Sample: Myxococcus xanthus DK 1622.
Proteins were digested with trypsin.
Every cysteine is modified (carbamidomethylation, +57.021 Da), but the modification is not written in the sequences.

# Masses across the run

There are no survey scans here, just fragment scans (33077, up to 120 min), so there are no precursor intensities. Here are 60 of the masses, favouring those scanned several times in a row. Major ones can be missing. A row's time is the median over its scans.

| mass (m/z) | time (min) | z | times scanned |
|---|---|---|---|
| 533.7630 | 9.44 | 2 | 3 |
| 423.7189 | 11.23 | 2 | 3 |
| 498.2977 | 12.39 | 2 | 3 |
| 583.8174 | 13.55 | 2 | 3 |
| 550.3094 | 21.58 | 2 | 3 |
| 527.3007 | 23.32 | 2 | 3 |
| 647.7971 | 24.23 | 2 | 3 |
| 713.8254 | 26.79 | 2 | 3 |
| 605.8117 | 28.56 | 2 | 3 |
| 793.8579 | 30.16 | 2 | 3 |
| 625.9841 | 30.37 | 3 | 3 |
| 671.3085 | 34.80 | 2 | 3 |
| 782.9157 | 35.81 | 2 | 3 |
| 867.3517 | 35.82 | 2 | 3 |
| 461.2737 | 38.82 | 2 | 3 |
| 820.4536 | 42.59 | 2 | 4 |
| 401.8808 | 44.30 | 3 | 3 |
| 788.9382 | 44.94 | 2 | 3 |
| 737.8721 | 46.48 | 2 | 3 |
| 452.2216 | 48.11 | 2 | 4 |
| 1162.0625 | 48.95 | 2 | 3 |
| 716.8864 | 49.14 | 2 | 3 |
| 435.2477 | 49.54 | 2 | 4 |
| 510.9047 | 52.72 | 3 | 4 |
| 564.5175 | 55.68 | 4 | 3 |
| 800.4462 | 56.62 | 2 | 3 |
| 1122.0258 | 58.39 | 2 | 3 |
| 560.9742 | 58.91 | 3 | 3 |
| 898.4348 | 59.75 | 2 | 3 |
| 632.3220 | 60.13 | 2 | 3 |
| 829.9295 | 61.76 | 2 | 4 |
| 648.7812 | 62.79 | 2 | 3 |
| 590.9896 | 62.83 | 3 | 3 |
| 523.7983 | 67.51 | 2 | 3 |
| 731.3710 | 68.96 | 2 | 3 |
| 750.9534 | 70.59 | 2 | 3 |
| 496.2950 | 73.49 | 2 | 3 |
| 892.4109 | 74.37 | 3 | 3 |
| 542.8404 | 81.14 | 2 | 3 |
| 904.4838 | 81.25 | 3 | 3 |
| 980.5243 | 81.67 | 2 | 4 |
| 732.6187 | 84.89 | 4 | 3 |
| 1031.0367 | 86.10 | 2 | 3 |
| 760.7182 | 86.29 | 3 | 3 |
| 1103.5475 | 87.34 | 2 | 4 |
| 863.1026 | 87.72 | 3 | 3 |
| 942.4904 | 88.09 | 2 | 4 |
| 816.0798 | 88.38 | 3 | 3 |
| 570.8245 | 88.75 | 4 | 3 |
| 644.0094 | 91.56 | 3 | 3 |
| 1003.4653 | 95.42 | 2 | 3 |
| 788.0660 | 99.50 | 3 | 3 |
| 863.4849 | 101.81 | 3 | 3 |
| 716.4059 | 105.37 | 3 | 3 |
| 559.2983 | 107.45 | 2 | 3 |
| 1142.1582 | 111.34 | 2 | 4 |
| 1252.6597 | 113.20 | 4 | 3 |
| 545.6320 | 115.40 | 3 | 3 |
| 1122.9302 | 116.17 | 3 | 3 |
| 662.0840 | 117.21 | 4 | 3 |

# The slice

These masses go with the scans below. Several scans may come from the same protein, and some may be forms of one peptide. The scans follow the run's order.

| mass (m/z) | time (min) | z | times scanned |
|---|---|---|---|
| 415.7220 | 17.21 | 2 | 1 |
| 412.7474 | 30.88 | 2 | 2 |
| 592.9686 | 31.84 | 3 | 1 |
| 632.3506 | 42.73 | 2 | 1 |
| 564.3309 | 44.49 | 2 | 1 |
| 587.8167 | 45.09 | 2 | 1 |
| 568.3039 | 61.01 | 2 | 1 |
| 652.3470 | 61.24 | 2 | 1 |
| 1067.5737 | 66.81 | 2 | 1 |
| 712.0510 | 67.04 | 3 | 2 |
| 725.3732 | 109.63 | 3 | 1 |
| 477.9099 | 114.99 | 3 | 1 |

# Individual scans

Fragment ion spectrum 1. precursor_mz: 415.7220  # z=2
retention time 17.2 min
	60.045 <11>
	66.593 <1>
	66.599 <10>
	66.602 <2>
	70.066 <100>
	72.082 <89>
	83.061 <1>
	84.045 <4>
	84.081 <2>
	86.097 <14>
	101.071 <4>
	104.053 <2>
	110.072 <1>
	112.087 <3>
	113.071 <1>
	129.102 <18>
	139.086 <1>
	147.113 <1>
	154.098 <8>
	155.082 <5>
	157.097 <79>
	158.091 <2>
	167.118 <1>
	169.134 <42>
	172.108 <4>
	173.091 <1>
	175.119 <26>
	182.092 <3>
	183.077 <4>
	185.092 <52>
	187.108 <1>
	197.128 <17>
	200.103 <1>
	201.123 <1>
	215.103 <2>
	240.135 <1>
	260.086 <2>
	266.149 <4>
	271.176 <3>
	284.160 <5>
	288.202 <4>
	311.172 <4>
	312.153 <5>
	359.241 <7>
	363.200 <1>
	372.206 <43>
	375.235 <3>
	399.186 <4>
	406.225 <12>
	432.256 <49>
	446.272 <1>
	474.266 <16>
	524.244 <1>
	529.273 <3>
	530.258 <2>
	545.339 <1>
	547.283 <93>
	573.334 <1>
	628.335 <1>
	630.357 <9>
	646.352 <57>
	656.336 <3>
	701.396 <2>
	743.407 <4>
Sequence: SPVDGSLR
Confidence: almost certain, 99%
Protein: Chalcone isomerase domain-containing protein (MXAN_4947, Q1D2M0)
Explained peaks:
	60.045 <11> <a1+>
	66.593 <1> <unknown>
	66.599 <10> <unknown>
	66.602 <2> <unknown>
	70.066 <100> <imm. P>
	72.082 <89> <imm. V>
	83.061 <1> <unknown>
	84.045 <4> <unknown>
	84.081 <2> <unknown>
	86.097 <14> <imm. L/I>
	101.071 <4> <unknown>
	104.053 <2> <unknown>
	110.072 <1> <unknown>
	112.087 <3> <imm. R-NH3>
	113.071 <1> <unknown>
	129.102 <18> <unknown>
	139.086 <1> <unknown>
	147.113 <1> <unknown>
	154.098 <8> <unknown>
	155.082 <5> <unknown>
	157.097 <79> <a2+>
	158.091 <2> <y1-NH3+>
	167.118 <1> <unknown>
	169.134 <42> <int. PV-CO>
	172.108 <4> <unknown>
	173.091 <1> <unknown>
	175.119 <26> <y1+>
	182.092 <3> <unknown>
	183.077 <4> <unknown>
	185.092 <52> <b2+>
	187.108 <1> <int. VD-CO>
	197.128 <17> <int. PV>
	200.103 <1> <unknown>
	201.123 <1> <int. SL>
	215.103 <2> <int. VD>
	240.135 <1> <unknown>
	260.086 <2> <int. DGS>
	266.149 <4> <b3-H2O+>
	271.176 <3> <y2-NH3+>
	284.160 <5> <b3+>
	288.202 <4> <y2+>
	311.172 <4> <unknown>
	312.153 <5> <int. PVD>
	359.241 <7> <unknown>
	363.200 <1> <y7-H2O++>
	372.206 <43> <y7++>
	375.235 <3> <y3+>
	399.186 <4> <b4+>
	406.225 <12> <unknown>
	432.256 <49> <y4+>
	446.272 <1> <unknown>
	474.266 <16> <unknown>
	524.244 <1> <unknown>
	529.273 <3> <y5-H2O+>
	530.258 <2> <y5-NH3+>
	545.339 <1> <unknown>
	547.283 <93> <y5+>
	573.334 <1> <unknown>
	628.335 <1> <y6-H2O+>
	630.357 <9> <unknown>
	646.352 <57> <y6+>
	656.336 <3> <unknown>
	701.396 <2> <unknown>
	743.407 <4> <y7+>

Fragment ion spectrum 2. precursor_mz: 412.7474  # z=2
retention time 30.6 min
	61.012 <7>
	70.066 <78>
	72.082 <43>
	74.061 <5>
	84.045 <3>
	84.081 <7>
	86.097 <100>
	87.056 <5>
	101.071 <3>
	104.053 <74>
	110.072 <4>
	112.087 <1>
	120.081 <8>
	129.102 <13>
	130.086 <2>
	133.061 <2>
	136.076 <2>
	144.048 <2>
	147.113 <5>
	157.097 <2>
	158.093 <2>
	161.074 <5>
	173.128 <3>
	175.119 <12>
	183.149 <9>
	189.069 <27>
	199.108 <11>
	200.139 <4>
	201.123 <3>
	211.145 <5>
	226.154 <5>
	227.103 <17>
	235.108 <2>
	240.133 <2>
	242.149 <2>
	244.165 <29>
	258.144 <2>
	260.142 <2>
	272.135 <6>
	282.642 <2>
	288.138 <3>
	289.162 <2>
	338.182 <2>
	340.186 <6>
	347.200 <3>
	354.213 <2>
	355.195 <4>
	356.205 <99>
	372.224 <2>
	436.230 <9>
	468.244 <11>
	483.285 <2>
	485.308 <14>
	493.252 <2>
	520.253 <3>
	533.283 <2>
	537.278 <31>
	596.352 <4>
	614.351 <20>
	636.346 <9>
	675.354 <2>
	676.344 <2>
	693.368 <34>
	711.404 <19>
Sequence: LPELQPK
Confidence: almost certain, 99%
Protein: Chalcone isomerase domain-containing protein (MXAN_4947, Q1D2M0)
Explained peaks:
	61.012 <7> <unknown>
	70.066 <78> <imm. P>
	72.082 <43> <unknown>
	74.061 <5> <unknown>
	84.045 <3> <imm. E-H2O>
	84.081 <7> <imm. K-NH3>
	86.097 <100> <imm. L/I>
	87.056 <5> <unknown>
	101.071 <3> <imm. Q>
	104.053 <74> <unknown>
	110.072 <4> <unknown>
	112.087 <1> <unknown>
	120.081 <8> <unknown>
	129.102 <13> <y1-H2O+>
	130.086 <2> <y1-NH3+>
	133.061 <2> <unknown>
	136.076 <2> <unknown>
	144.048 <2> <unknown>
	147.113 <5> <y1+>
	157.097 <2> <unknown>
	158.093 <2> <unknown>
	161.074 <5> <unknown>
	173.128 <3> <unknown>
	175.119 <12> <unknown>
	183.149 <9> <a2+>
	189.069 <27> <unknown>
	199.108 <11> <int. PE-CO>
	200.139 <4> <unknown>
	201.123 <3> <unknown>
	211.145 <5> <b2+>
	226.154 <5> <y2-H2O+>
	227.103 <17> <int. PE>
	235.108 <2> <unknown>
	240.133 <2> <unknown>
	242.149 <2> <int. LQ>
	244.165 <29> <y2+>
	258.144 <2> <unknown>
	260.142 <2> <unknown>
	272.135 <6> <unknown>
	282.642 <2> <unknown>
	288.138 <3> <unknown>
	289.162 <2> <unknown>
	338.182 <2> <unknown>
	340.186 <6> <b3+>
	347.200 <3> <y6-H2O++>
	354.213 <2> <y3-H2O+>
	355.195 <4> <y3-NH3+>
	356.205 <99> <y6++>
	372.224 <2> <y3+>
	436.230 <9> <unknown>
	468.244 <11> <int. PELQ>
	483.285 <2> <unknown>
	485.308 <14> <y4+>
	493.252 <2> <unknown>
	520.253 <3> <unknown>
	533.283 <2> <unknown>
	537.278 <31> <unknown>
	596.352 <4> <unknown>
	614.351 <20> <y5+>
	636.346 <9> <unknown>
	675.354 <2> <unknown>
	676.344 <2> <unknown>
	693.368 <34> <unknown>
	711.404 <19> <y6+>
Another precursor seems to contribute: MGVTFNR (2+, m/z 412.71): y1+ 175.119, b2+ 189.069, b3+ 288.138, y2+ 289.162, y3+ 436.230, y4+ 537.278, y5+ 636.346, y6+ 693.368

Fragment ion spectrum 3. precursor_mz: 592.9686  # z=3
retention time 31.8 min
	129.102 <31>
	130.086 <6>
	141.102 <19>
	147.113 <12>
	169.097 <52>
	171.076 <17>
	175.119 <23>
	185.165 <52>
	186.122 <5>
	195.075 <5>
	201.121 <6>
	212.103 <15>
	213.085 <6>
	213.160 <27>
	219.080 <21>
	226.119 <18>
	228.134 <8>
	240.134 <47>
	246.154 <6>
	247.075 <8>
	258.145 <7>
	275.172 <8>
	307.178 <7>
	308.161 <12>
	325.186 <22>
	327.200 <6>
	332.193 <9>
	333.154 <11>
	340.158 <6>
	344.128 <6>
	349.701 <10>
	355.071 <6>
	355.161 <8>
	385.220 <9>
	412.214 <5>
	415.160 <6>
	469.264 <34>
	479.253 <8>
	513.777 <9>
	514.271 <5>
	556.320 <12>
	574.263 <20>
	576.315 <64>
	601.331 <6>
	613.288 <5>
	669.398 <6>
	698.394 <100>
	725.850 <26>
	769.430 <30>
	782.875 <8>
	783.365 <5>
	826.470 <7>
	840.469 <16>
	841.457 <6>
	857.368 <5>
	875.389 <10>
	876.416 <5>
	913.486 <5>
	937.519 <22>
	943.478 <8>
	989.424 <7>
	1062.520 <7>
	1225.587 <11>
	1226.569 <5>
Sequence: VLNPQYGEGKDPGFQK
Confidence: almost certain, 99%
Protein: non-specific serine/threonine protein kinase (MXAN_6043, Q1CZJ5)
Explained peaks:
	129.102 <31> <y1-H2O+>
	130.086 <6> <y1-NH3+>
	141.102 <19> <unknown>
	147.113 <12> <y1+>
	169.097 <52> <unknown>
	171.076 <17> <unknown>
	175.119 <23> <unknown>
	185.165 <52> <a2+>
	186.122 <5> <unknown>
	195.075 <5> <unknown>
	201.121 <6> <unknown>
	212.103 <15> <unknown>
	213.085 <6> <unknown>
	213.160 <27> <b2+>
	219.080 <21> <unknown>
	226.119 <18> <unknown>
	228.134 <8> <unknown>
	240.134 <47> <y4++>
	246.154 <6> <unknown>
	247.075 <8> <unknown>
	258.145 <7> <y2-NH3+>
	275.172 <8> <y2+>
	307.178 <7> <unknown>
	308.161 <12> <unknown>
	325.186 <22> <int. LNP>
	327.200 <6> <b3+>
	332.193 <9> <unknown>
	333.154 <11> <int. GFQ>
	340.158 <6> <unknown>
	344.128 <6> <unknown>
	349.701 <10> <unknown>
	355.071 <6> <unknown>
	355.161 <8> <unknown>
	385.220 <9> <unknown>
	412.214 <5> <unknown>
	415.160 <6> <unknown>
	469.264 <34> <unknown>
	479.253 <8> <unknown>
	513.777 <9> <unknown>
	514.271 <5> <unknown>
	556.320 <12> <unknown>
	574.263 <20> <unknown>
	576.315 <64> <y5+>
	601.331 <6> <unknown>
	613.288 <5> <y11++>
	669.398 <6> <unknown>
	698.394 <100> <unknown>
	725.850 <26> <y13++>
	769.430 <30> <unknown>
	782.875 <8> <y14++>
	783.365 <5> <unknown>
	826.470 <7> <unknown>
	840.469 <16> <unknown>
	841.457 <6> <unknown>
	857.368 <5> <unknown>
	875.389 <10> <unknown>
	876.416 <5> <unknown>
	913.486 <5> <unknown>
	937.519 <22> <unknown>
	943.478 <8> <unknown>
	989.424 <7> <unknown>
	1062.520 <7> <y10+>
	1225.587 <11> <y11+>
	1226.569 <5> <unknown>

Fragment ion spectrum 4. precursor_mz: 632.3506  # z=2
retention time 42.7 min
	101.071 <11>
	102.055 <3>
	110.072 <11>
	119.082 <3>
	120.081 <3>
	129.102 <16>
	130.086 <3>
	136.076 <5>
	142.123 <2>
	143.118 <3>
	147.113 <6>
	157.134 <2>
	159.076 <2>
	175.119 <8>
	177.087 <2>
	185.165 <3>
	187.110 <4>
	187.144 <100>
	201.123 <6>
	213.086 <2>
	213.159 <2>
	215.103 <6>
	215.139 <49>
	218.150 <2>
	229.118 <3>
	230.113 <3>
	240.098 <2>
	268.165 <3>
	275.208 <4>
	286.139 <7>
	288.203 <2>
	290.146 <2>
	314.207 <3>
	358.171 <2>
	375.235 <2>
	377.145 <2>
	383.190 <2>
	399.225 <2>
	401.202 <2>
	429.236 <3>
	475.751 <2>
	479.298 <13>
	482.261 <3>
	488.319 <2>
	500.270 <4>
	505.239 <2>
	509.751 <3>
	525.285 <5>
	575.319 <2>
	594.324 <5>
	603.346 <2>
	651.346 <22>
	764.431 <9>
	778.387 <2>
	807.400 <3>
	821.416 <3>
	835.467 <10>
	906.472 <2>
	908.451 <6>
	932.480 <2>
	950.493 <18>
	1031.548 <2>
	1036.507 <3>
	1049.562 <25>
Sequence: TIVDAIGDGFKK
Confidence: almost certain, 99%
Protein: Chalcone isomerase domain-containing protein (MXAN_4947, Q1D2M0)
Explained peaks:
	101.071 <11> <unknown>
	102.055 <3> <unknown>
	110.072 <11> <unknown>
	119.082 <3> <unknown>
	120.081 <3> <imm. F>
	129.102 <16> <y1-H2O+>
	130.086 <3> <y1-NH3+>
	136.076 <5> <unknown>
	142.123 <2> <unknown>
	143.118 <3> <unknown>
	147.113 <6> <y1+>
	157.134 <2> <unknown>
	159.076 <2> <unknown>
	175.119 <8> <unknown>
	177.087 <2> <unknown>
	185.165 <3> <int. IV-CO>
	187.110 <4> <int. VD-CO>
	187.144 <100> <a2+>
	201.123 <6> <unknown>
	213.086 <2> <unknown>
	213.159 <2> <int. IV>
	215.103 <6> <int. VD>
	215.139 <49> <b2+>
	218.150 <2> <unknown>
	229.118 <3> <unknown>
	230.113 <3> <unknown>
	240.098 <2> <unknown>
	268.165 <3> <unknown>
	275.208 <4> <y2+>
	286.139 <7> <int. VDA>
	288.203 <2> <unknown>
	290.146 <2> <unknown>
	314.207 <3> <b3+>
	358.171 <2> <unknown>
	375.235 <2> <unknown>
	377.145 <2> <int. GDGF>
	383.190 <2> <unknown>
	399.225 <2> <int. IVDA>
	401.202 <2> <unknown>
	429.236 <3> <b4+>
	475.751 <2> <y9++>
	479.298 <13> <y4+>
	482.261 <3> <b5-H2O+>
	488.319 <2> <unknown>
	500.270 <4> <b5+>
	505.239 <2> <unknown>
	509.751 <3> <unknown>
	525.285 <5> <y10++>
	575.319 <2> <unknown>
	594.324 <5> <y5+>
	603.346 <2> <unknown>
	651.346 <22> <y6+>
	764.431 <9> <y7+>
	778.387 <2> <unknown>
	807.400 <3> <unknown>
	821.416 <3> <unknown>
	835.467 <10> <y8+>
	906.472 <2> <unknown>
	908.451 <6> <unknown>
	932.480 <2> <y9-H2O+>
	950.493 <18> <y9+>
	1031.548 <2> <y10-H2O+>
	1036.507 <3> <unknown>
	1049.562 <25> <y10+>

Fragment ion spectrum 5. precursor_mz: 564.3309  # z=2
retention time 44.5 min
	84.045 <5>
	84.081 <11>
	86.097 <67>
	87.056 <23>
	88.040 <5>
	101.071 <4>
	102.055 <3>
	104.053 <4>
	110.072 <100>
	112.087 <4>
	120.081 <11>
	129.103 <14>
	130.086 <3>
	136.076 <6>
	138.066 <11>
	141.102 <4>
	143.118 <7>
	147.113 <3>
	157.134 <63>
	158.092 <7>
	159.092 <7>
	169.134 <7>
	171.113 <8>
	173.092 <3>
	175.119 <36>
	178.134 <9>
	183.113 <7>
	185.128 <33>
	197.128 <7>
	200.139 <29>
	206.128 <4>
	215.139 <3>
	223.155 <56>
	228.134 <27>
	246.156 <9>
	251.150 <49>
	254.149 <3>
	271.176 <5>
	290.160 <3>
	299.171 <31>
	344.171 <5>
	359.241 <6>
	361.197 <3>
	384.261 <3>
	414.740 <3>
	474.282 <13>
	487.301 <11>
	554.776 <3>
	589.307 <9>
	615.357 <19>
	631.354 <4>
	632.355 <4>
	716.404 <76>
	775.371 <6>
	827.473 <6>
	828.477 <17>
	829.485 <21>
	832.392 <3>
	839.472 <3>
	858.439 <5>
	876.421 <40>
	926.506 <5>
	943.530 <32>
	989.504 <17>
Sequence: ALNITQQIAR
Confidence: almost certain, 99%
Protein: non-specific serine/threonine protein kinase (MXAN_6043, Q1CZJ5)
Explained peaks:
	84.045 <5> <imm. Q-NH3>
	84.081 <11> <unknown>
	86.097 <67> <imm. L/I>
	87.056 <23> <imm. N>
	88.040 <5> <unknown>
	101.071 <4> <imm. Q>
	102.055 <3> <unknown>
	104.053 <4> <unknown>
	110.072 <100> <unknown>
	112.087 <4> <imm. R-NH3>
	120.081 <11> <unknown>
	129.103 <14> <unknown>
	130.086 <3> <unknown>
	136.076 <6> <unknown>
	138.066 <11> <unknown>
	141.102 <4> <unknown>
	143.118 <7> <unknown>
	147.113 <3> <unknown>
	157.134 <63> <a2+>
	158.092 <7> <y1-NH3+>
	159.092 <7> <unknown>
	169.134 <7> <unknown>
	171.113 <8> <unknown>
	173.092 <3> <unknown>
	175.119 <36> <y1+>
	178.134 <9> <unknown>
	183.113 <7> <unknown>
	185.128 <33> <b2+>
	197.128 <7> <int. IT-H2O>
	200.139 <29> <int. LN-CO>
	206.128 <4> <unknown>
	215.139 <3> <int. IT>
	223.155 <56> <unknown>
	228.134 <27> <int. LN>
	246.156 <9> <y2+>
	251.150 <49> <unknown>
	254.149 <3> <unknown>
	271.176 <5> <a3+>
	290.160 <3> <unknown>
	299.171 <31> <b3+>
	344.171 <5> <unknown>
	359.241 <6> <y3+>
	361.197 <3> <unknown>
	384.261 <3> <unknown>
	414.740 <3> <unknown>
	474.282 <13> <unknown>
	487.301 <11> <y4+>
	554.776 <3> <unknown>
	589.307 <9> <unknown>
	615.357 <19> <y5+>
	631.354 <4> <unknown>
	632.355 <4> <unknown>
	716.404 <76> <y6+>
	775.371 <6> <unknown>
	827.473 <6> <unknown>
	828.477 <17> <unknown>
	829.485 <21> <y7+>
	832.392 <3> <unknown>
	839.472 <3> <unknown>
	858.439 <5> <unknown>
	876.421 <40> <unknown>
	926.506 <5> <y8-NH3+>
	943.530 <32> <y8+>
	989.504 <17> <unknown>

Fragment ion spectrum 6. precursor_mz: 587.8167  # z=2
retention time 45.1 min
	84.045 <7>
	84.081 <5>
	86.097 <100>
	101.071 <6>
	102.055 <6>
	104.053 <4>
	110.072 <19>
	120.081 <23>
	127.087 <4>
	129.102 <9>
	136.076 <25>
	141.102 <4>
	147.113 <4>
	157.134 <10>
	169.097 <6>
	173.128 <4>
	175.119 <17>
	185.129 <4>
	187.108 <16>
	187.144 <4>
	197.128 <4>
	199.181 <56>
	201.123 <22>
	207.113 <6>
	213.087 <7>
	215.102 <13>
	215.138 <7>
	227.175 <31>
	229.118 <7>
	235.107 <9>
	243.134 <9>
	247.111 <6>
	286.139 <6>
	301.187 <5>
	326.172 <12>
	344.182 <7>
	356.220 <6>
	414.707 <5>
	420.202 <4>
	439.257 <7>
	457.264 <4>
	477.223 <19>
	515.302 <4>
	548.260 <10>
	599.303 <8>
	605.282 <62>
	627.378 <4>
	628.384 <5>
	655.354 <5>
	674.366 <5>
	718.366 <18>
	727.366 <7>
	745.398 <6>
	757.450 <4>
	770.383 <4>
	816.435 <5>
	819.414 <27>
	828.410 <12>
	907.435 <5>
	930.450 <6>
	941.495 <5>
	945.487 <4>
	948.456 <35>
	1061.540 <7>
Sequence: ILETLGAGGMGR
Confidence: almost certain, 99%
Protein: non-specific serine/threonine protein kinase (MXAN_6043, Q1CZJ5)
Explained peaks:
	84.045 <7> <imm. E-H2O>
	84.081 <5> <unknown>
	86.097 <100> <imm. L/I>
	101.071 <6> <unknown>
	102.055 <6> <imm. E>
	104.053 <4> <imm. M>
	110.072 <19> <unknown>
	120.081 <23> <unknown>
	127.087 <4> <unknown>
	129.102 <9> <unknown>
	136.076 <25> <unknown>
	141.102 <4> <unknown>
	147.113 <4> <unknown>
	157.134 <10> <unknown>
	169.097 <6> <unknown>
	173.128 <4> <unknown>
	175.119 <17> <y1+>
	185.129 <4> <unknown>
	187.108 <16> <unknown>
	187.144 <4> <int. TL-CO>
	197.128 <4> <int. TL-H2O>
	199.181 <56> <a2+>
	201.123 <22> <unknown>
	207.113 <6> <unknown>
	213.087 <7> <unknown>
	215.102 <13> <unknown>
	215.138 <7> <int. TL>
	227.175 <31> <b2+>
	229.118 <7> <unknown>
	235.107 <9> <unknown>
	243.134 <9> <int. LE>
	247.111 <6> <unknown>
	286.139 <6> <unknown>
	301.187 <5> <unknown>
	326.172 <12> <int. LET-H2O>
	344.182 <7> <int. LET>
	356.220 <6> <b3+>
	414.707 <5> <unknown>
	420.202 <4> <y4+>
	439.257 <7> <b4-H2O+>
	457.264 <4> <b4+>
	477.223 <19> <y5+>
	515.302 <4> <unknown>
	548.260 <10> <y6+>
	599.303 <8> <unknown>
	605.282 <62> <y7+>
	627.378 <4> <unknown>
	628.384 <5> <unknown>
	655.354 <5> <unknown>
	674.366 <5> <unknown>
	718.366 <18> <y8+>
	727.366 <7> <unknown>
	745.398 <6> <unknown>
	757.450 <4> <unknown>
	770.383 <4> <unknown>
	816.435 <5> <unknown>
	819.414 <27> <y9+>
	828.410 <12> <unknown>
	907.435 <5> <unknown>
	930.450 <6> <y10-H2O+>
	941.495 <5> <unknown>
	945.487 <4> <unknown>
	948.456 <35> <y10+>
	1061.540 <7> <y11+>
Another precursor seems to contribute: FSLTQTHWR (2+, m/z 588.30): b2+ 235.107, y4+ 599.303, y5+ 727.366, y6+ 828.410, y7+ 941.495

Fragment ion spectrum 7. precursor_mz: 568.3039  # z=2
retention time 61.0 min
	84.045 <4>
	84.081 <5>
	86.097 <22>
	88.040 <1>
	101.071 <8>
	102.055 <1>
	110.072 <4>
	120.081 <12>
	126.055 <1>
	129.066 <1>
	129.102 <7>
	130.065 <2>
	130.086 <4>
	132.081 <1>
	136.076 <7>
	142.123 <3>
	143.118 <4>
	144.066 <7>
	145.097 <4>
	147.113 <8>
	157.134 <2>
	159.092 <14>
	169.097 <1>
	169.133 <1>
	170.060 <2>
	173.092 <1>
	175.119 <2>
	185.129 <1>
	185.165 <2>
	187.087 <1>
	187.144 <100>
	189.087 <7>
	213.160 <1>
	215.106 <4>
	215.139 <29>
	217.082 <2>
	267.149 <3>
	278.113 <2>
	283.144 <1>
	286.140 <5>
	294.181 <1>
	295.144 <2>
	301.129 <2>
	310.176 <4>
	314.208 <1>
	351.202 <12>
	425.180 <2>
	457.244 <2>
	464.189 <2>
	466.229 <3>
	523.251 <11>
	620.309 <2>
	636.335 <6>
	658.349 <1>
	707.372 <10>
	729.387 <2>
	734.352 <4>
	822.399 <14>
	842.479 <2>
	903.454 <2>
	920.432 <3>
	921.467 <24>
Compared with scan 4, this peptide measures about 128.09 Da lighter. Recurring here: scan 4's b2+, b3+ and y1+. Moved by the same mass: that scan's y4+ to 351.202 (y3+ here), y5+ to 466.229 (y4+ here), y6+ to 523.251 (y5+ here), y7+ to 636.335 (y6+ here), y8+ to 707.372 (y7+ here).
Sequence: TIVDAIGDGFK
Confidence: almost certain, 99%
Protein: Chalcone isomerase domain-containing protein (MXAN_4947, Q1D2M0)
Explained peaks:
	84.045 <4> <unknown>
	84.081 <5> <imm. K-NH3>
	86.097 <22> <imm. L/I>
	88.040 <1> <imm. D>
	101.071 <8> <unknown>
	102.055 <1> <unknown>
	110.072 <4> <unknown>
	120.081 <12> <imm. F>
	126.055 <1> <unknown>
	129.066 <1> <unknown>
	129.102 <7> <y1-H2O+>
	130.065 <2> <unknown>
	130.086 <4> <y1-NH3+>
	132.081 <1> <unknown>
	136.076 <7> <unknown>
	142.123 <3> <unknown>
	143.118 <4> <unknown>
	144.066 <7> <unknown>
	145.097 <4> <unknown>
	147.113 <8> <y1+>
	157.134 <2> <int. AI-CO>
	159.092 <14> <unknown>
	169.097 <1> <unknown>
	169.133 <1> <unknown>
	170.060 <2> <unknown>
	173.092 <1> <unknown>
	175.119 <2> <unknown>
	185.129 <1> <int. AI>
	185.165 <2> <int. IV-CO>
	187.087 <1> <unknown>
	187.144 <100> <a2+>
	189.087 <7> <unknown>
	213.160 <1> <int. IV>
	215.106 <4> <unknown>
	215.139 <29> <b2+>
	217.082 <2> <unknown>
	267.149 <3> <unknown>
	278.113 <2> <unknown>
	283.144 <1> <unknown>
	286.140 <5> <int. VDA>
	294.181 <1> <y2+>
	295.144 <2> <unknown>
	301.129 <2> <unknown>
	310.176 <4> <unknown>
	314.208 <1> <b3+>
	351.202 <12> <y3+>
	425.180 <2> <unknown>
	457.244 <2> <unknown>
	464.189 <2> <unknown>
	466.229 <3> <y4+>
	523.251 <11> <y5+>
	620.309 <2> <unknown>
	636.335 <6> <y6+>
	658.349 <1> <unknown>
	707.372 <10> <y7+>
	729.387 <2> <unknown>
	734.352 <4> <unknown>
	822.399 <14> <y8+>
	842.479 <2> <unknown>
	903.454 <2> <y9-H2O+>
	920.432 <3> <unknown>
	921.467 <24> <y9+>
Another precursor seems to contribute: DTWNYFYK (2+, m/z 568.76): b2+ 217.082, y2+ 310.176, y3+ 457.244, y4+ 620.309, y5+ 734.352, y6+ 920.432

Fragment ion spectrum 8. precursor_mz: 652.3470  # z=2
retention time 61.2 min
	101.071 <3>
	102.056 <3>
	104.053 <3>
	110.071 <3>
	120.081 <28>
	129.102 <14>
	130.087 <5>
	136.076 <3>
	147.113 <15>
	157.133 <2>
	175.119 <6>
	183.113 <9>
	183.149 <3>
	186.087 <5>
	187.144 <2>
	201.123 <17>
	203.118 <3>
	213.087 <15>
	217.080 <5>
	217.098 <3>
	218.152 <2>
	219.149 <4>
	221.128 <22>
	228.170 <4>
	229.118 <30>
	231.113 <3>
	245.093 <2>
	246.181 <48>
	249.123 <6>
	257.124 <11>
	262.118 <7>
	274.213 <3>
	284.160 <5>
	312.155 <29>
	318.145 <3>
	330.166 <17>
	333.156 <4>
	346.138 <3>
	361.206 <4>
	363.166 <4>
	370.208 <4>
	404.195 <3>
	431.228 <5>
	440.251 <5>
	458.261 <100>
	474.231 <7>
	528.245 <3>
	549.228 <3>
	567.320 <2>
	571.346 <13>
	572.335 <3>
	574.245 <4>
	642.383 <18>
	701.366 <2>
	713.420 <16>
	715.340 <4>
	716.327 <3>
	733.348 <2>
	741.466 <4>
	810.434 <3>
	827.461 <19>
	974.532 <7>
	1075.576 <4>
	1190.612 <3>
Sequence: LDTFNAAIPDVK
Confidence: almost certain, 99%
Protein: Chalcone isomerase domain-containing protein (MXAN_4947, Q1D2M0)
Explained peaks:
	101.071 <3> <unknown>
	102.056 <3> <unknown>
	104.053 <3> <unknown>
	110.071 <3> <unknown>
	120.081 <28> <imm. F>
	129.102 <14> <y1-H2O+>
	130.087 <5> <y1-NH3+>
	136.076 <3> <unknown>
	147.113 <15> <y1+>
	157.133 <2> <unknown>
	175.119 <6> <unknown>
	183.113 <9> <unknown>
	183.149 <3> <unknown>
	186.087 <5> <int. NA>
	187.144 <2> <unknown>
	201.123 <17> <a2+>
	203.118 <3> <unknown>
	213.087 <15> <int. PD>
	217.080 <5> <int. DT>
	217.098 <3> <unknown>
	218.152 <2> <unknown>
	219.149 <4> <unknown>
	221.128 <22> <int. TF-CO>
	228.170 <4> <y2-H2O+>
	229.118 <30> <b2+>
	231.113 <3> <int. TF-H2O>
	245.093 <2> <unknown>
	246.181 <48> <y2+>
	249.123 <6> <int. TF>
	257.124 <11> <int. NAA>
	262.118 <7> <int. FN>
	274.213 <3> <unknown>
	284.160 <5> <unknown>
	312.155 <29> <b3-H2O+>
	318.145 <3> <unknown>
	330.166 <17> <b3+>
	333.156 <4> <int. FNA>
	346.138 <3> <unknown>
	361.206 <4> <y3+>
	363.166 <4> <int. TFN>
	370.208 <4> <int. NAAI>
	404.195 <3> <int. FNAA>
	431.228 <5> <unknown>
	440.251 <5> <y4-H2O+>
	458.261 <100> <y4+>
	474.231 <7> <unknown>
	528.245 <3> <unknown>
	549.228 <3> <unknown>
	567.320 <2> <unknown>
	571.346 <13> <y5+>
	572.335 <3> <unknown>
	574.245 <4> <b5-NH3+>
	642.383 <18> <y6+>
	701.366 <2> <unknown>
	713.420 <16> <y7+>
	715.340 <4> <b7-H2O+>
	716.327 <3> <b7-NH3+>
	733.348 <2> <b7+>
	741.466 <4> <unknown>
	810.434 <3> <y8-NH3+>
	827.461 <19> <y8+>
	974.532 <7> <y9+>
	1075.576 <4> <y10+>
	1190.612 <3> <y11+>

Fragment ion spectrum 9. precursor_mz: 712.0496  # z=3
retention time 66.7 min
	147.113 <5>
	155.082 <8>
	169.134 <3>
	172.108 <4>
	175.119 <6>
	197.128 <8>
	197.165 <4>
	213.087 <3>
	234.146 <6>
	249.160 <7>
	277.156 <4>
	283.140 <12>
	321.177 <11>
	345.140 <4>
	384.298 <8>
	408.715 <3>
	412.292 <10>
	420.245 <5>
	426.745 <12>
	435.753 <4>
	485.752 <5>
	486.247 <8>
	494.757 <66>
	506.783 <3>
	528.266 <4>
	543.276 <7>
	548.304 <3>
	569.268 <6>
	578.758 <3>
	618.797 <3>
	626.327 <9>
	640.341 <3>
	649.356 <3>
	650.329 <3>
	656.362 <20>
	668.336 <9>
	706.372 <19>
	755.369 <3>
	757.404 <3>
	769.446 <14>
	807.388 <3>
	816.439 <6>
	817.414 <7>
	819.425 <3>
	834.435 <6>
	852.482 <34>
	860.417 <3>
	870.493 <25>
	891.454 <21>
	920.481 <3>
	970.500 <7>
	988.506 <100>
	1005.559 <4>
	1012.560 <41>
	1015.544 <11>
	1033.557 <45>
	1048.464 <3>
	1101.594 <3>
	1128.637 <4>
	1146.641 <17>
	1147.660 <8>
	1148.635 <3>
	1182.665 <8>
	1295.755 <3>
Sequence: KGDELILTYIPGQGTQVSSK
Confidence: almost certain, 99%
Protein: Chalcone isomerase domain-containing protein (MXAN_4947, Q1D2M0)
Explained peaks:
	147.113 <5> <y1+>
	155.082 <8> <int. PG>
	169.134 <3> <unknown>
	172.108 <4> <unknown>
	175.119 <6> <unknown>
	197.128 <8> <unknown>
	197.165 <4> <unknown>
	213.087 <3> <unknown>
	234.146 <6> <y2+>
	249.160 <7> <int. YI-CO>
	277.156 <4> <int. YI>
	283.140 <12> <b3-H2O+>
	321.177 <11> <y3+>
	345.140 <4> <unknown>
	384.298 <8> <unknown>
	408.715 <3> <y8-H2O++>
	412.292 <10> <unknown>
	420.245 <5> <y4+>
	426.745 <12> <b8-H2O++>
	435.753 <4> <b8++>
	485.752 <5> <y10-H2O++>
	486.247 <8> <y10-NH3++>
	494.757 <66> <y10++>
	506.783 <3> <unknown>
	528.266 <4> <unknown>
	543.276 <7> <b5+>
	548.304 <3> <y5+>
	569.268 <6> <int. PGQGTQ>
	578.758 <3> <unknown>
	618.797 <3> <unknown>
	626.327 <9> <unknown>
	640.341 <3> <unknown>
	649.356 <3> <y6+>
	650.329 <3> <unknown>
	656.362 <20> <b6+>
	668.336 <9> <unknown>
	706.372 <19> <y7+>
	755.369 <3> <unknown>
	757.404 <3> <unknown>
	769.446 <14> <b7+>
	807.388 <3> <unknown>
	816.439 <6> <unknown>
	817.414 <7> <unknown>
	819.425 <3> <unknown>
	834.435 <6> <y8+>
	852.482 <34> <b8-H2O+>
	860.417 <3> <unknown>
	870.493 <25> <b8+>
	891.454 <21> <y9+>
	920.481 <3> <unknown>
	970.500 <7> <y10-H2O+>
	988.506 <100> <y10+>
	1005.559 <4> <a9+>
	1012.560 <41> <unknown>
	1015.544 <11> <b9-H2O+>
	1033.557 <45> <b9+>
	1048.464 <3> <unknown>
	1101.594 <3> <y11+>
	1128.637 <4> <b10-H2O+>
	1146.641 <17> <b10+>
	1147.660 <8> <unknown>
	1148.635 <3> <unknown>
	1182.665 <8> <unknown>
	1295.755 <3> <unknown>

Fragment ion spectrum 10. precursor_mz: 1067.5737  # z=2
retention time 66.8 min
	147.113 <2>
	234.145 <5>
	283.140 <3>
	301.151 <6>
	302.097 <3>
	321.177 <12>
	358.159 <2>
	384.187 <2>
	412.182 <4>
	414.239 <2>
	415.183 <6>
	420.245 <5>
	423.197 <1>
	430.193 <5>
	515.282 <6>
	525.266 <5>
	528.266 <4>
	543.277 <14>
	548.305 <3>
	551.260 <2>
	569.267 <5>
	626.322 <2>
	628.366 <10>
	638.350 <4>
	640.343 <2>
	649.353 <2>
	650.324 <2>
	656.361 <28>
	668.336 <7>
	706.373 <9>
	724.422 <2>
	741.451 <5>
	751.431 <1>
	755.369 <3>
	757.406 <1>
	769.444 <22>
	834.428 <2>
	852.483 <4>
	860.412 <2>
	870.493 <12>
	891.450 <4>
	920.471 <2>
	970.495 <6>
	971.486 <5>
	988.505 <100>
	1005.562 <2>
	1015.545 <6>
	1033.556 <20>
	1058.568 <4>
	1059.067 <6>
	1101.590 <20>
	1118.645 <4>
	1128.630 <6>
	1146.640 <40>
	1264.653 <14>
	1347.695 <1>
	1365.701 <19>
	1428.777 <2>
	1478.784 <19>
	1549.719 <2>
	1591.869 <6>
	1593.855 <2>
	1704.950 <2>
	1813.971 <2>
Same neutral mass as scan 9, in a different charge state and at about the same time. Recurring here: that scan's y4+, y5+, y6+, y7+, y8+, y9+, y10+ and y11+.
Sequence: KGDELILTYIPGQGTQVSSK
Confidence: almost certain, 99%
Protein: Chalcone isomerase domain-containing protein (MXAN_4947, Q1D2M0)
Explained peaks:
	147.113 <2> <y1+>
	234.145 <5> <y2+>
	283.140 <3> <b3-H2O+>
	301.151 <6> <b3+>
	302.097 <3> <int. GDE>
	321.177 <12> <y3+>
	358.159 <2> <int. DEL>
	384.187 <2> <unknown>
	412.182 <4> <b4-H2O+>
	414.239 <2> <unknown>
	415.183 <6> <int. GDEL>
	420.245 <5> <y4+>
	423.197 <1> <unknown>
	430.193 <5> <b4+>
	515.282 <6> <a5+>
	525.266 <5> <b5-H2O+>
	528.266 <4> <unknown>
	543.277 <14> <b5+>
	548.305 <3> <y5+>
	551.260 <2> <unknown>
	569.267 <5> <int. PGQGTQ>
	626.322 <2> <unknown>
	628.366 <10> <a6+>
	638.350 <4> <b6-H2O+>
	640.343 <2> <unknown>
	649.353 <2> <y6+>
	650.324 <2> <unknown>
	656.361 <28> <b6+>
	668.336 <7> <unknown>
	706.373 <9> <y7+>
	724.422 <2> <unknown>
	741.451 <5> <a7+>
	751.431 <1> <b7-H2O+>
	755.369 <3> <unknown>
	757.406 <1> <unknown>
	769.444 <22> <b7+>
	834.428 <2> <y8+>
	852.483 <4> <b8-H2O+>
	860.412 <2> <unknown>
	870.493 <12> <b8+>
	891.450 <4> <y9+>
	920.471 <2> <unknown>
	970.495 <6> <y10-H2O+>
	971.486 <5> <y10-NH3+>
	988.505 <100> <y10+>
	1005.562 <2> <a9+>
	1015.545 <6> <b9-H2O+>
	1033.556 <20> <b9+>
	1058.568 <4> <parent-H2O++>
	1059.067 <6> <parent-NH3++>
	1101.590 <20> <y11+>
	1118.645 <4> <a10+>
	1128.630 <6> <b10-H2O+>
	1146.640 <40> <b10+>
	1264.653 <14> <y12+>
	1347.695 <1> <y13-H2O+>
	1365.701 <19> <y13+>
	1428.777 <2> <b13+>
	1478.784 <19> <y14+>
	1549.719 <2> <unknown>
	1591.869 <6> <y15+>
	1593.855 <2> <unknown>
	1704.950 <2> <y16+>
	1813.971 <2> <b17+>

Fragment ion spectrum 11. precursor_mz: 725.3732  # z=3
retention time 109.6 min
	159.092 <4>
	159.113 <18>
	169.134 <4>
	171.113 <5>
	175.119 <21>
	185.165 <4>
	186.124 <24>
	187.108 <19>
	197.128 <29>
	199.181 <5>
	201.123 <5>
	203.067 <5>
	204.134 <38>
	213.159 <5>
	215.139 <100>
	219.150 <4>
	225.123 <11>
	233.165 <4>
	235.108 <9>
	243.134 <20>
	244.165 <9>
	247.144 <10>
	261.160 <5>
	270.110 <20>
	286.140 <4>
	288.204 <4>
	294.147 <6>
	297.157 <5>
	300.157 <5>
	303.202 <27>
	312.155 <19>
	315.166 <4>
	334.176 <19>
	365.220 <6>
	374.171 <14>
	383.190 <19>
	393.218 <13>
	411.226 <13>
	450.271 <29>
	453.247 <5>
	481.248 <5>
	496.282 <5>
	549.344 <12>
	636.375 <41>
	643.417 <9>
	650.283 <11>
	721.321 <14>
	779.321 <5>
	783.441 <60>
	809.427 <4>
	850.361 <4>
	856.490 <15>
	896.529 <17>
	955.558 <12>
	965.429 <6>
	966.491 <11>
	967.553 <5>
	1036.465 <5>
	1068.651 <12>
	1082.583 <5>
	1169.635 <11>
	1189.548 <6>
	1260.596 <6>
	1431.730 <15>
Sequence: EISVEGKDFSDALFSVFVGK
Confidence: almost certain, 99%
Protein: Chalcone isomerase domain-containing protein (MXAN_4947, Q1D2M0)
Explained peaks:
	159.092 <4> <unknown>
	159.113 <18> <unknown>
	169.134 <4> <unknown>
	171.113 <5> <unknown>
	175.119 <21> <unknown>
	185.165 <4> <unknown>
	186.124 <24> <y2-H2O+>
	187.108 <19> <y2-NH3+>
	197.128 <29> <unknown>
	199.181 <5> <unknown>
	201.123 <5> <int. IS>
	203.067 <5> <int. SD>
	204.134 <38> <y2+>
	213.159 <5> <unknown>
	215.139 <100> <a2+>
	219.150 <4> <int. VF-CO>
	225.123 <11> <b2-H2O+>
	233.165 <4> <int. LF-CO>
	235.108 <9> <int. FS>
	243.134 <20> <b2+>
	244.165 <9> <unknown>
	247.144 <10> <int. VF>
	261.160 <5> <int. LF>
	270.110 <20> <unknown>
	286.140 <4> <int. VEG>
	288.204 <4> <unknown>
	294.147 <6> <unknown>
	297.157 <5> <int. EGK-H2O>
	300.157 <5> <int. DAL>
	303.202 <27> <y3+>
	312.155 <19> <b3-H2O+>
	315.166 <4> <int. EGK>
	334.176 <19> <int. FSV>
	365.220 <6> <unknown>
	374.171 <14> <unknown>
	383.190 <19> <unknown>
	393.218 <13> <unknown>
	411.226 <13> <b4-H2O+>
	450.271 <29> <y4+>
	453.247 <5> <unknown>
	481.248 <5> <int. FSVF>
	496.282 <5> <unknown>
	549.344 <12> <y5+>
	636.375 <41> <y6+>
	643.417 <9> <unknown>
	650.283 <11> <unknown>
	721.321 <14> <unknown>
	779.321 <5> <unknown>
	783.441 <60> <y7+>
	809.427 <4> <unknown>
	850.361 <4> <unknown>
	856.490 <15> <unknown>
	896.529 <17> <y8+>
	955.558 <12> <unknown>
	965.429 <6> <unknown>
	966.491 <11> <y18++>
	967.553 <5> <y9+>
	1036.465 <5> <unknown>
	1068.651 <12> <unknown>
	1082.583 <5> <y10+>
	1169.635 <11> <y11+>
	1189.548 <6> <b11-H2O+>
	1260.596 <6> <b12-H2O+>
	1431.730 <15> <y13+>

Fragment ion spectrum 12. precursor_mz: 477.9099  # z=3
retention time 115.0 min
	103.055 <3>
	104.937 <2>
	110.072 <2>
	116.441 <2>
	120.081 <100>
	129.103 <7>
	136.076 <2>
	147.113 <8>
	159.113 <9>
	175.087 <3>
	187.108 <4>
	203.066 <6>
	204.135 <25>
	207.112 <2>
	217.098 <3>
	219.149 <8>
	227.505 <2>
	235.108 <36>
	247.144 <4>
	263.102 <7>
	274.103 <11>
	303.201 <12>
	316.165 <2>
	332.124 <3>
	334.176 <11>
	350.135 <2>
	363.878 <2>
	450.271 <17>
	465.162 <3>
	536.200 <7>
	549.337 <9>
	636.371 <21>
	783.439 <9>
Compared with scan 11, the neutral mass is about 742.39 Da lighter. Recurring here: that scan's y2+, y3+, y4+, y5+, y6+ and y7+.
Sequence: DFSDALFSVFVGK
Confidence: almost certain, 99%
Protein: Chalcone isomerase domain-containing protein (MXAN_4947, Q1D2M0)
Explained peaks:
	103.055 <3> <unknown>
	104.937 <2> <unknown>
	110.072 <2> <unknown>
	116.441 <2> <unknown>
	120.081 <100> <imm. F>
	129.103 <7> <y1-H2O+>
	136.076 <2> <unknown>
	147.113 <8> <y1+>
	159.113 <9> <unknown>
	175.087 <3> <unknown>
	187.108 <4> <y2-NH3+>
	203.066 <6> <int. SD>
	204.135 <25> <y2+>
	207.112 <2> <unknown>
	217.098 <3> <unknown>
	219.149 <8> <int. VF-CO>
	227.505 <2> <unknown>
	235.108 <36> <a2+>
	247.144 <4> <int. VF>
	263.102 <7> <b2+>
	274.103 <11> <int. SDA>
	303.201 <12> <y3+>
	316.165 <2> <int. FSV-H2O>
	332.124 <3> <b3-H2O+>
	334.176 <11> <int. FSV>
	350.135 <2> <b3+>
	363.878 <2> <unknown>
	450.271 <17> <y4+>
	465.162 <3> <b4+>
	536.200 <7> <b5+>
	549.337 <9> <y5+>
	636.371 <21> <y6+>
	783.439 <9> <y7+>

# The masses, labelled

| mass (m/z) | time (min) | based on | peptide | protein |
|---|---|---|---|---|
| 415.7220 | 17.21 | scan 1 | SPVDGSLR | Chalcone isomerase domain-containing protein (Q1D2M0) |
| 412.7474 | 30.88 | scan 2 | LPELQPK | Chalcone isomerase domain-containing protein (Q1D2M0) |
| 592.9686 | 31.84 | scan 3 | VLNPQYGEGKDPGFQK | non-specific serine/threonine protein kinase (Q1CZJ5) |
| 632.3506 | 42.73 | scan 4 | TIVDAIGDGFKK | Chalcone isomerase domain-containing protein (Q1D2M0) |
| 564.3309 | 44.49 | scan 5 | ALNITQQIAR | non-specific serine/threonine protein kinase (Q1CZJ5) |
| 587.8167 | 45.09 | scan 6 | ILETLGAGGMGR | non-specific serine/threonine protein kinase (Q1CZJ5) |
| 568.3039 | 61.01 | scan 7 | TIVDAIGDGFK | Chalcone isomerase domain-containing protein (Q1D2M0) |
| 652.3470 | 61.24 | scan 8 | LDTFNAAIPDVK | Chalcone isomerase domain-containing protein (Q1D2M0) |
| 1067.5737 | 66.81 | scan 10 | KGDELILTYIPGQGTQVSSK | Chalcone isomerase domain-containing protein (Q1D2M0) |
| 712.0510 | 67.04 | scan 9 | KGDELILTYIPGQGTQVSSK | Chalcone isomerase domain-containing protein (Q1D2M0) |
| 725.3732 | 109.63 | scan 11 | EISVEGKDFSDALFSVFVGK | Chalcone isomerase domain-containing protein (Q1D2M0) |
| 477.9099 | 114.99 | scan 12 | DFSDALFSVFVGK | Chalcone isomerase domain-containing protein (Q1D2M0) |

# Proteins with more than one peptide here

- Scans 1, 2, 4, 7, 8, 9, 10, 11 and 12: 8 peptides of Chalcone isomerase domain-containing protein (MXAN_4947, Q1D2M0). These scans cover residues 92-103, 109-147 and 151-178 of its 185 residues.
- Scans 3, 5 and 6: 3 peptides of non-specific serine/threonine protein kinase (MXAN_6043, Q1CZJ5). These scans cover residues 30-41, 58-73 and 131-140 of its 545 residues.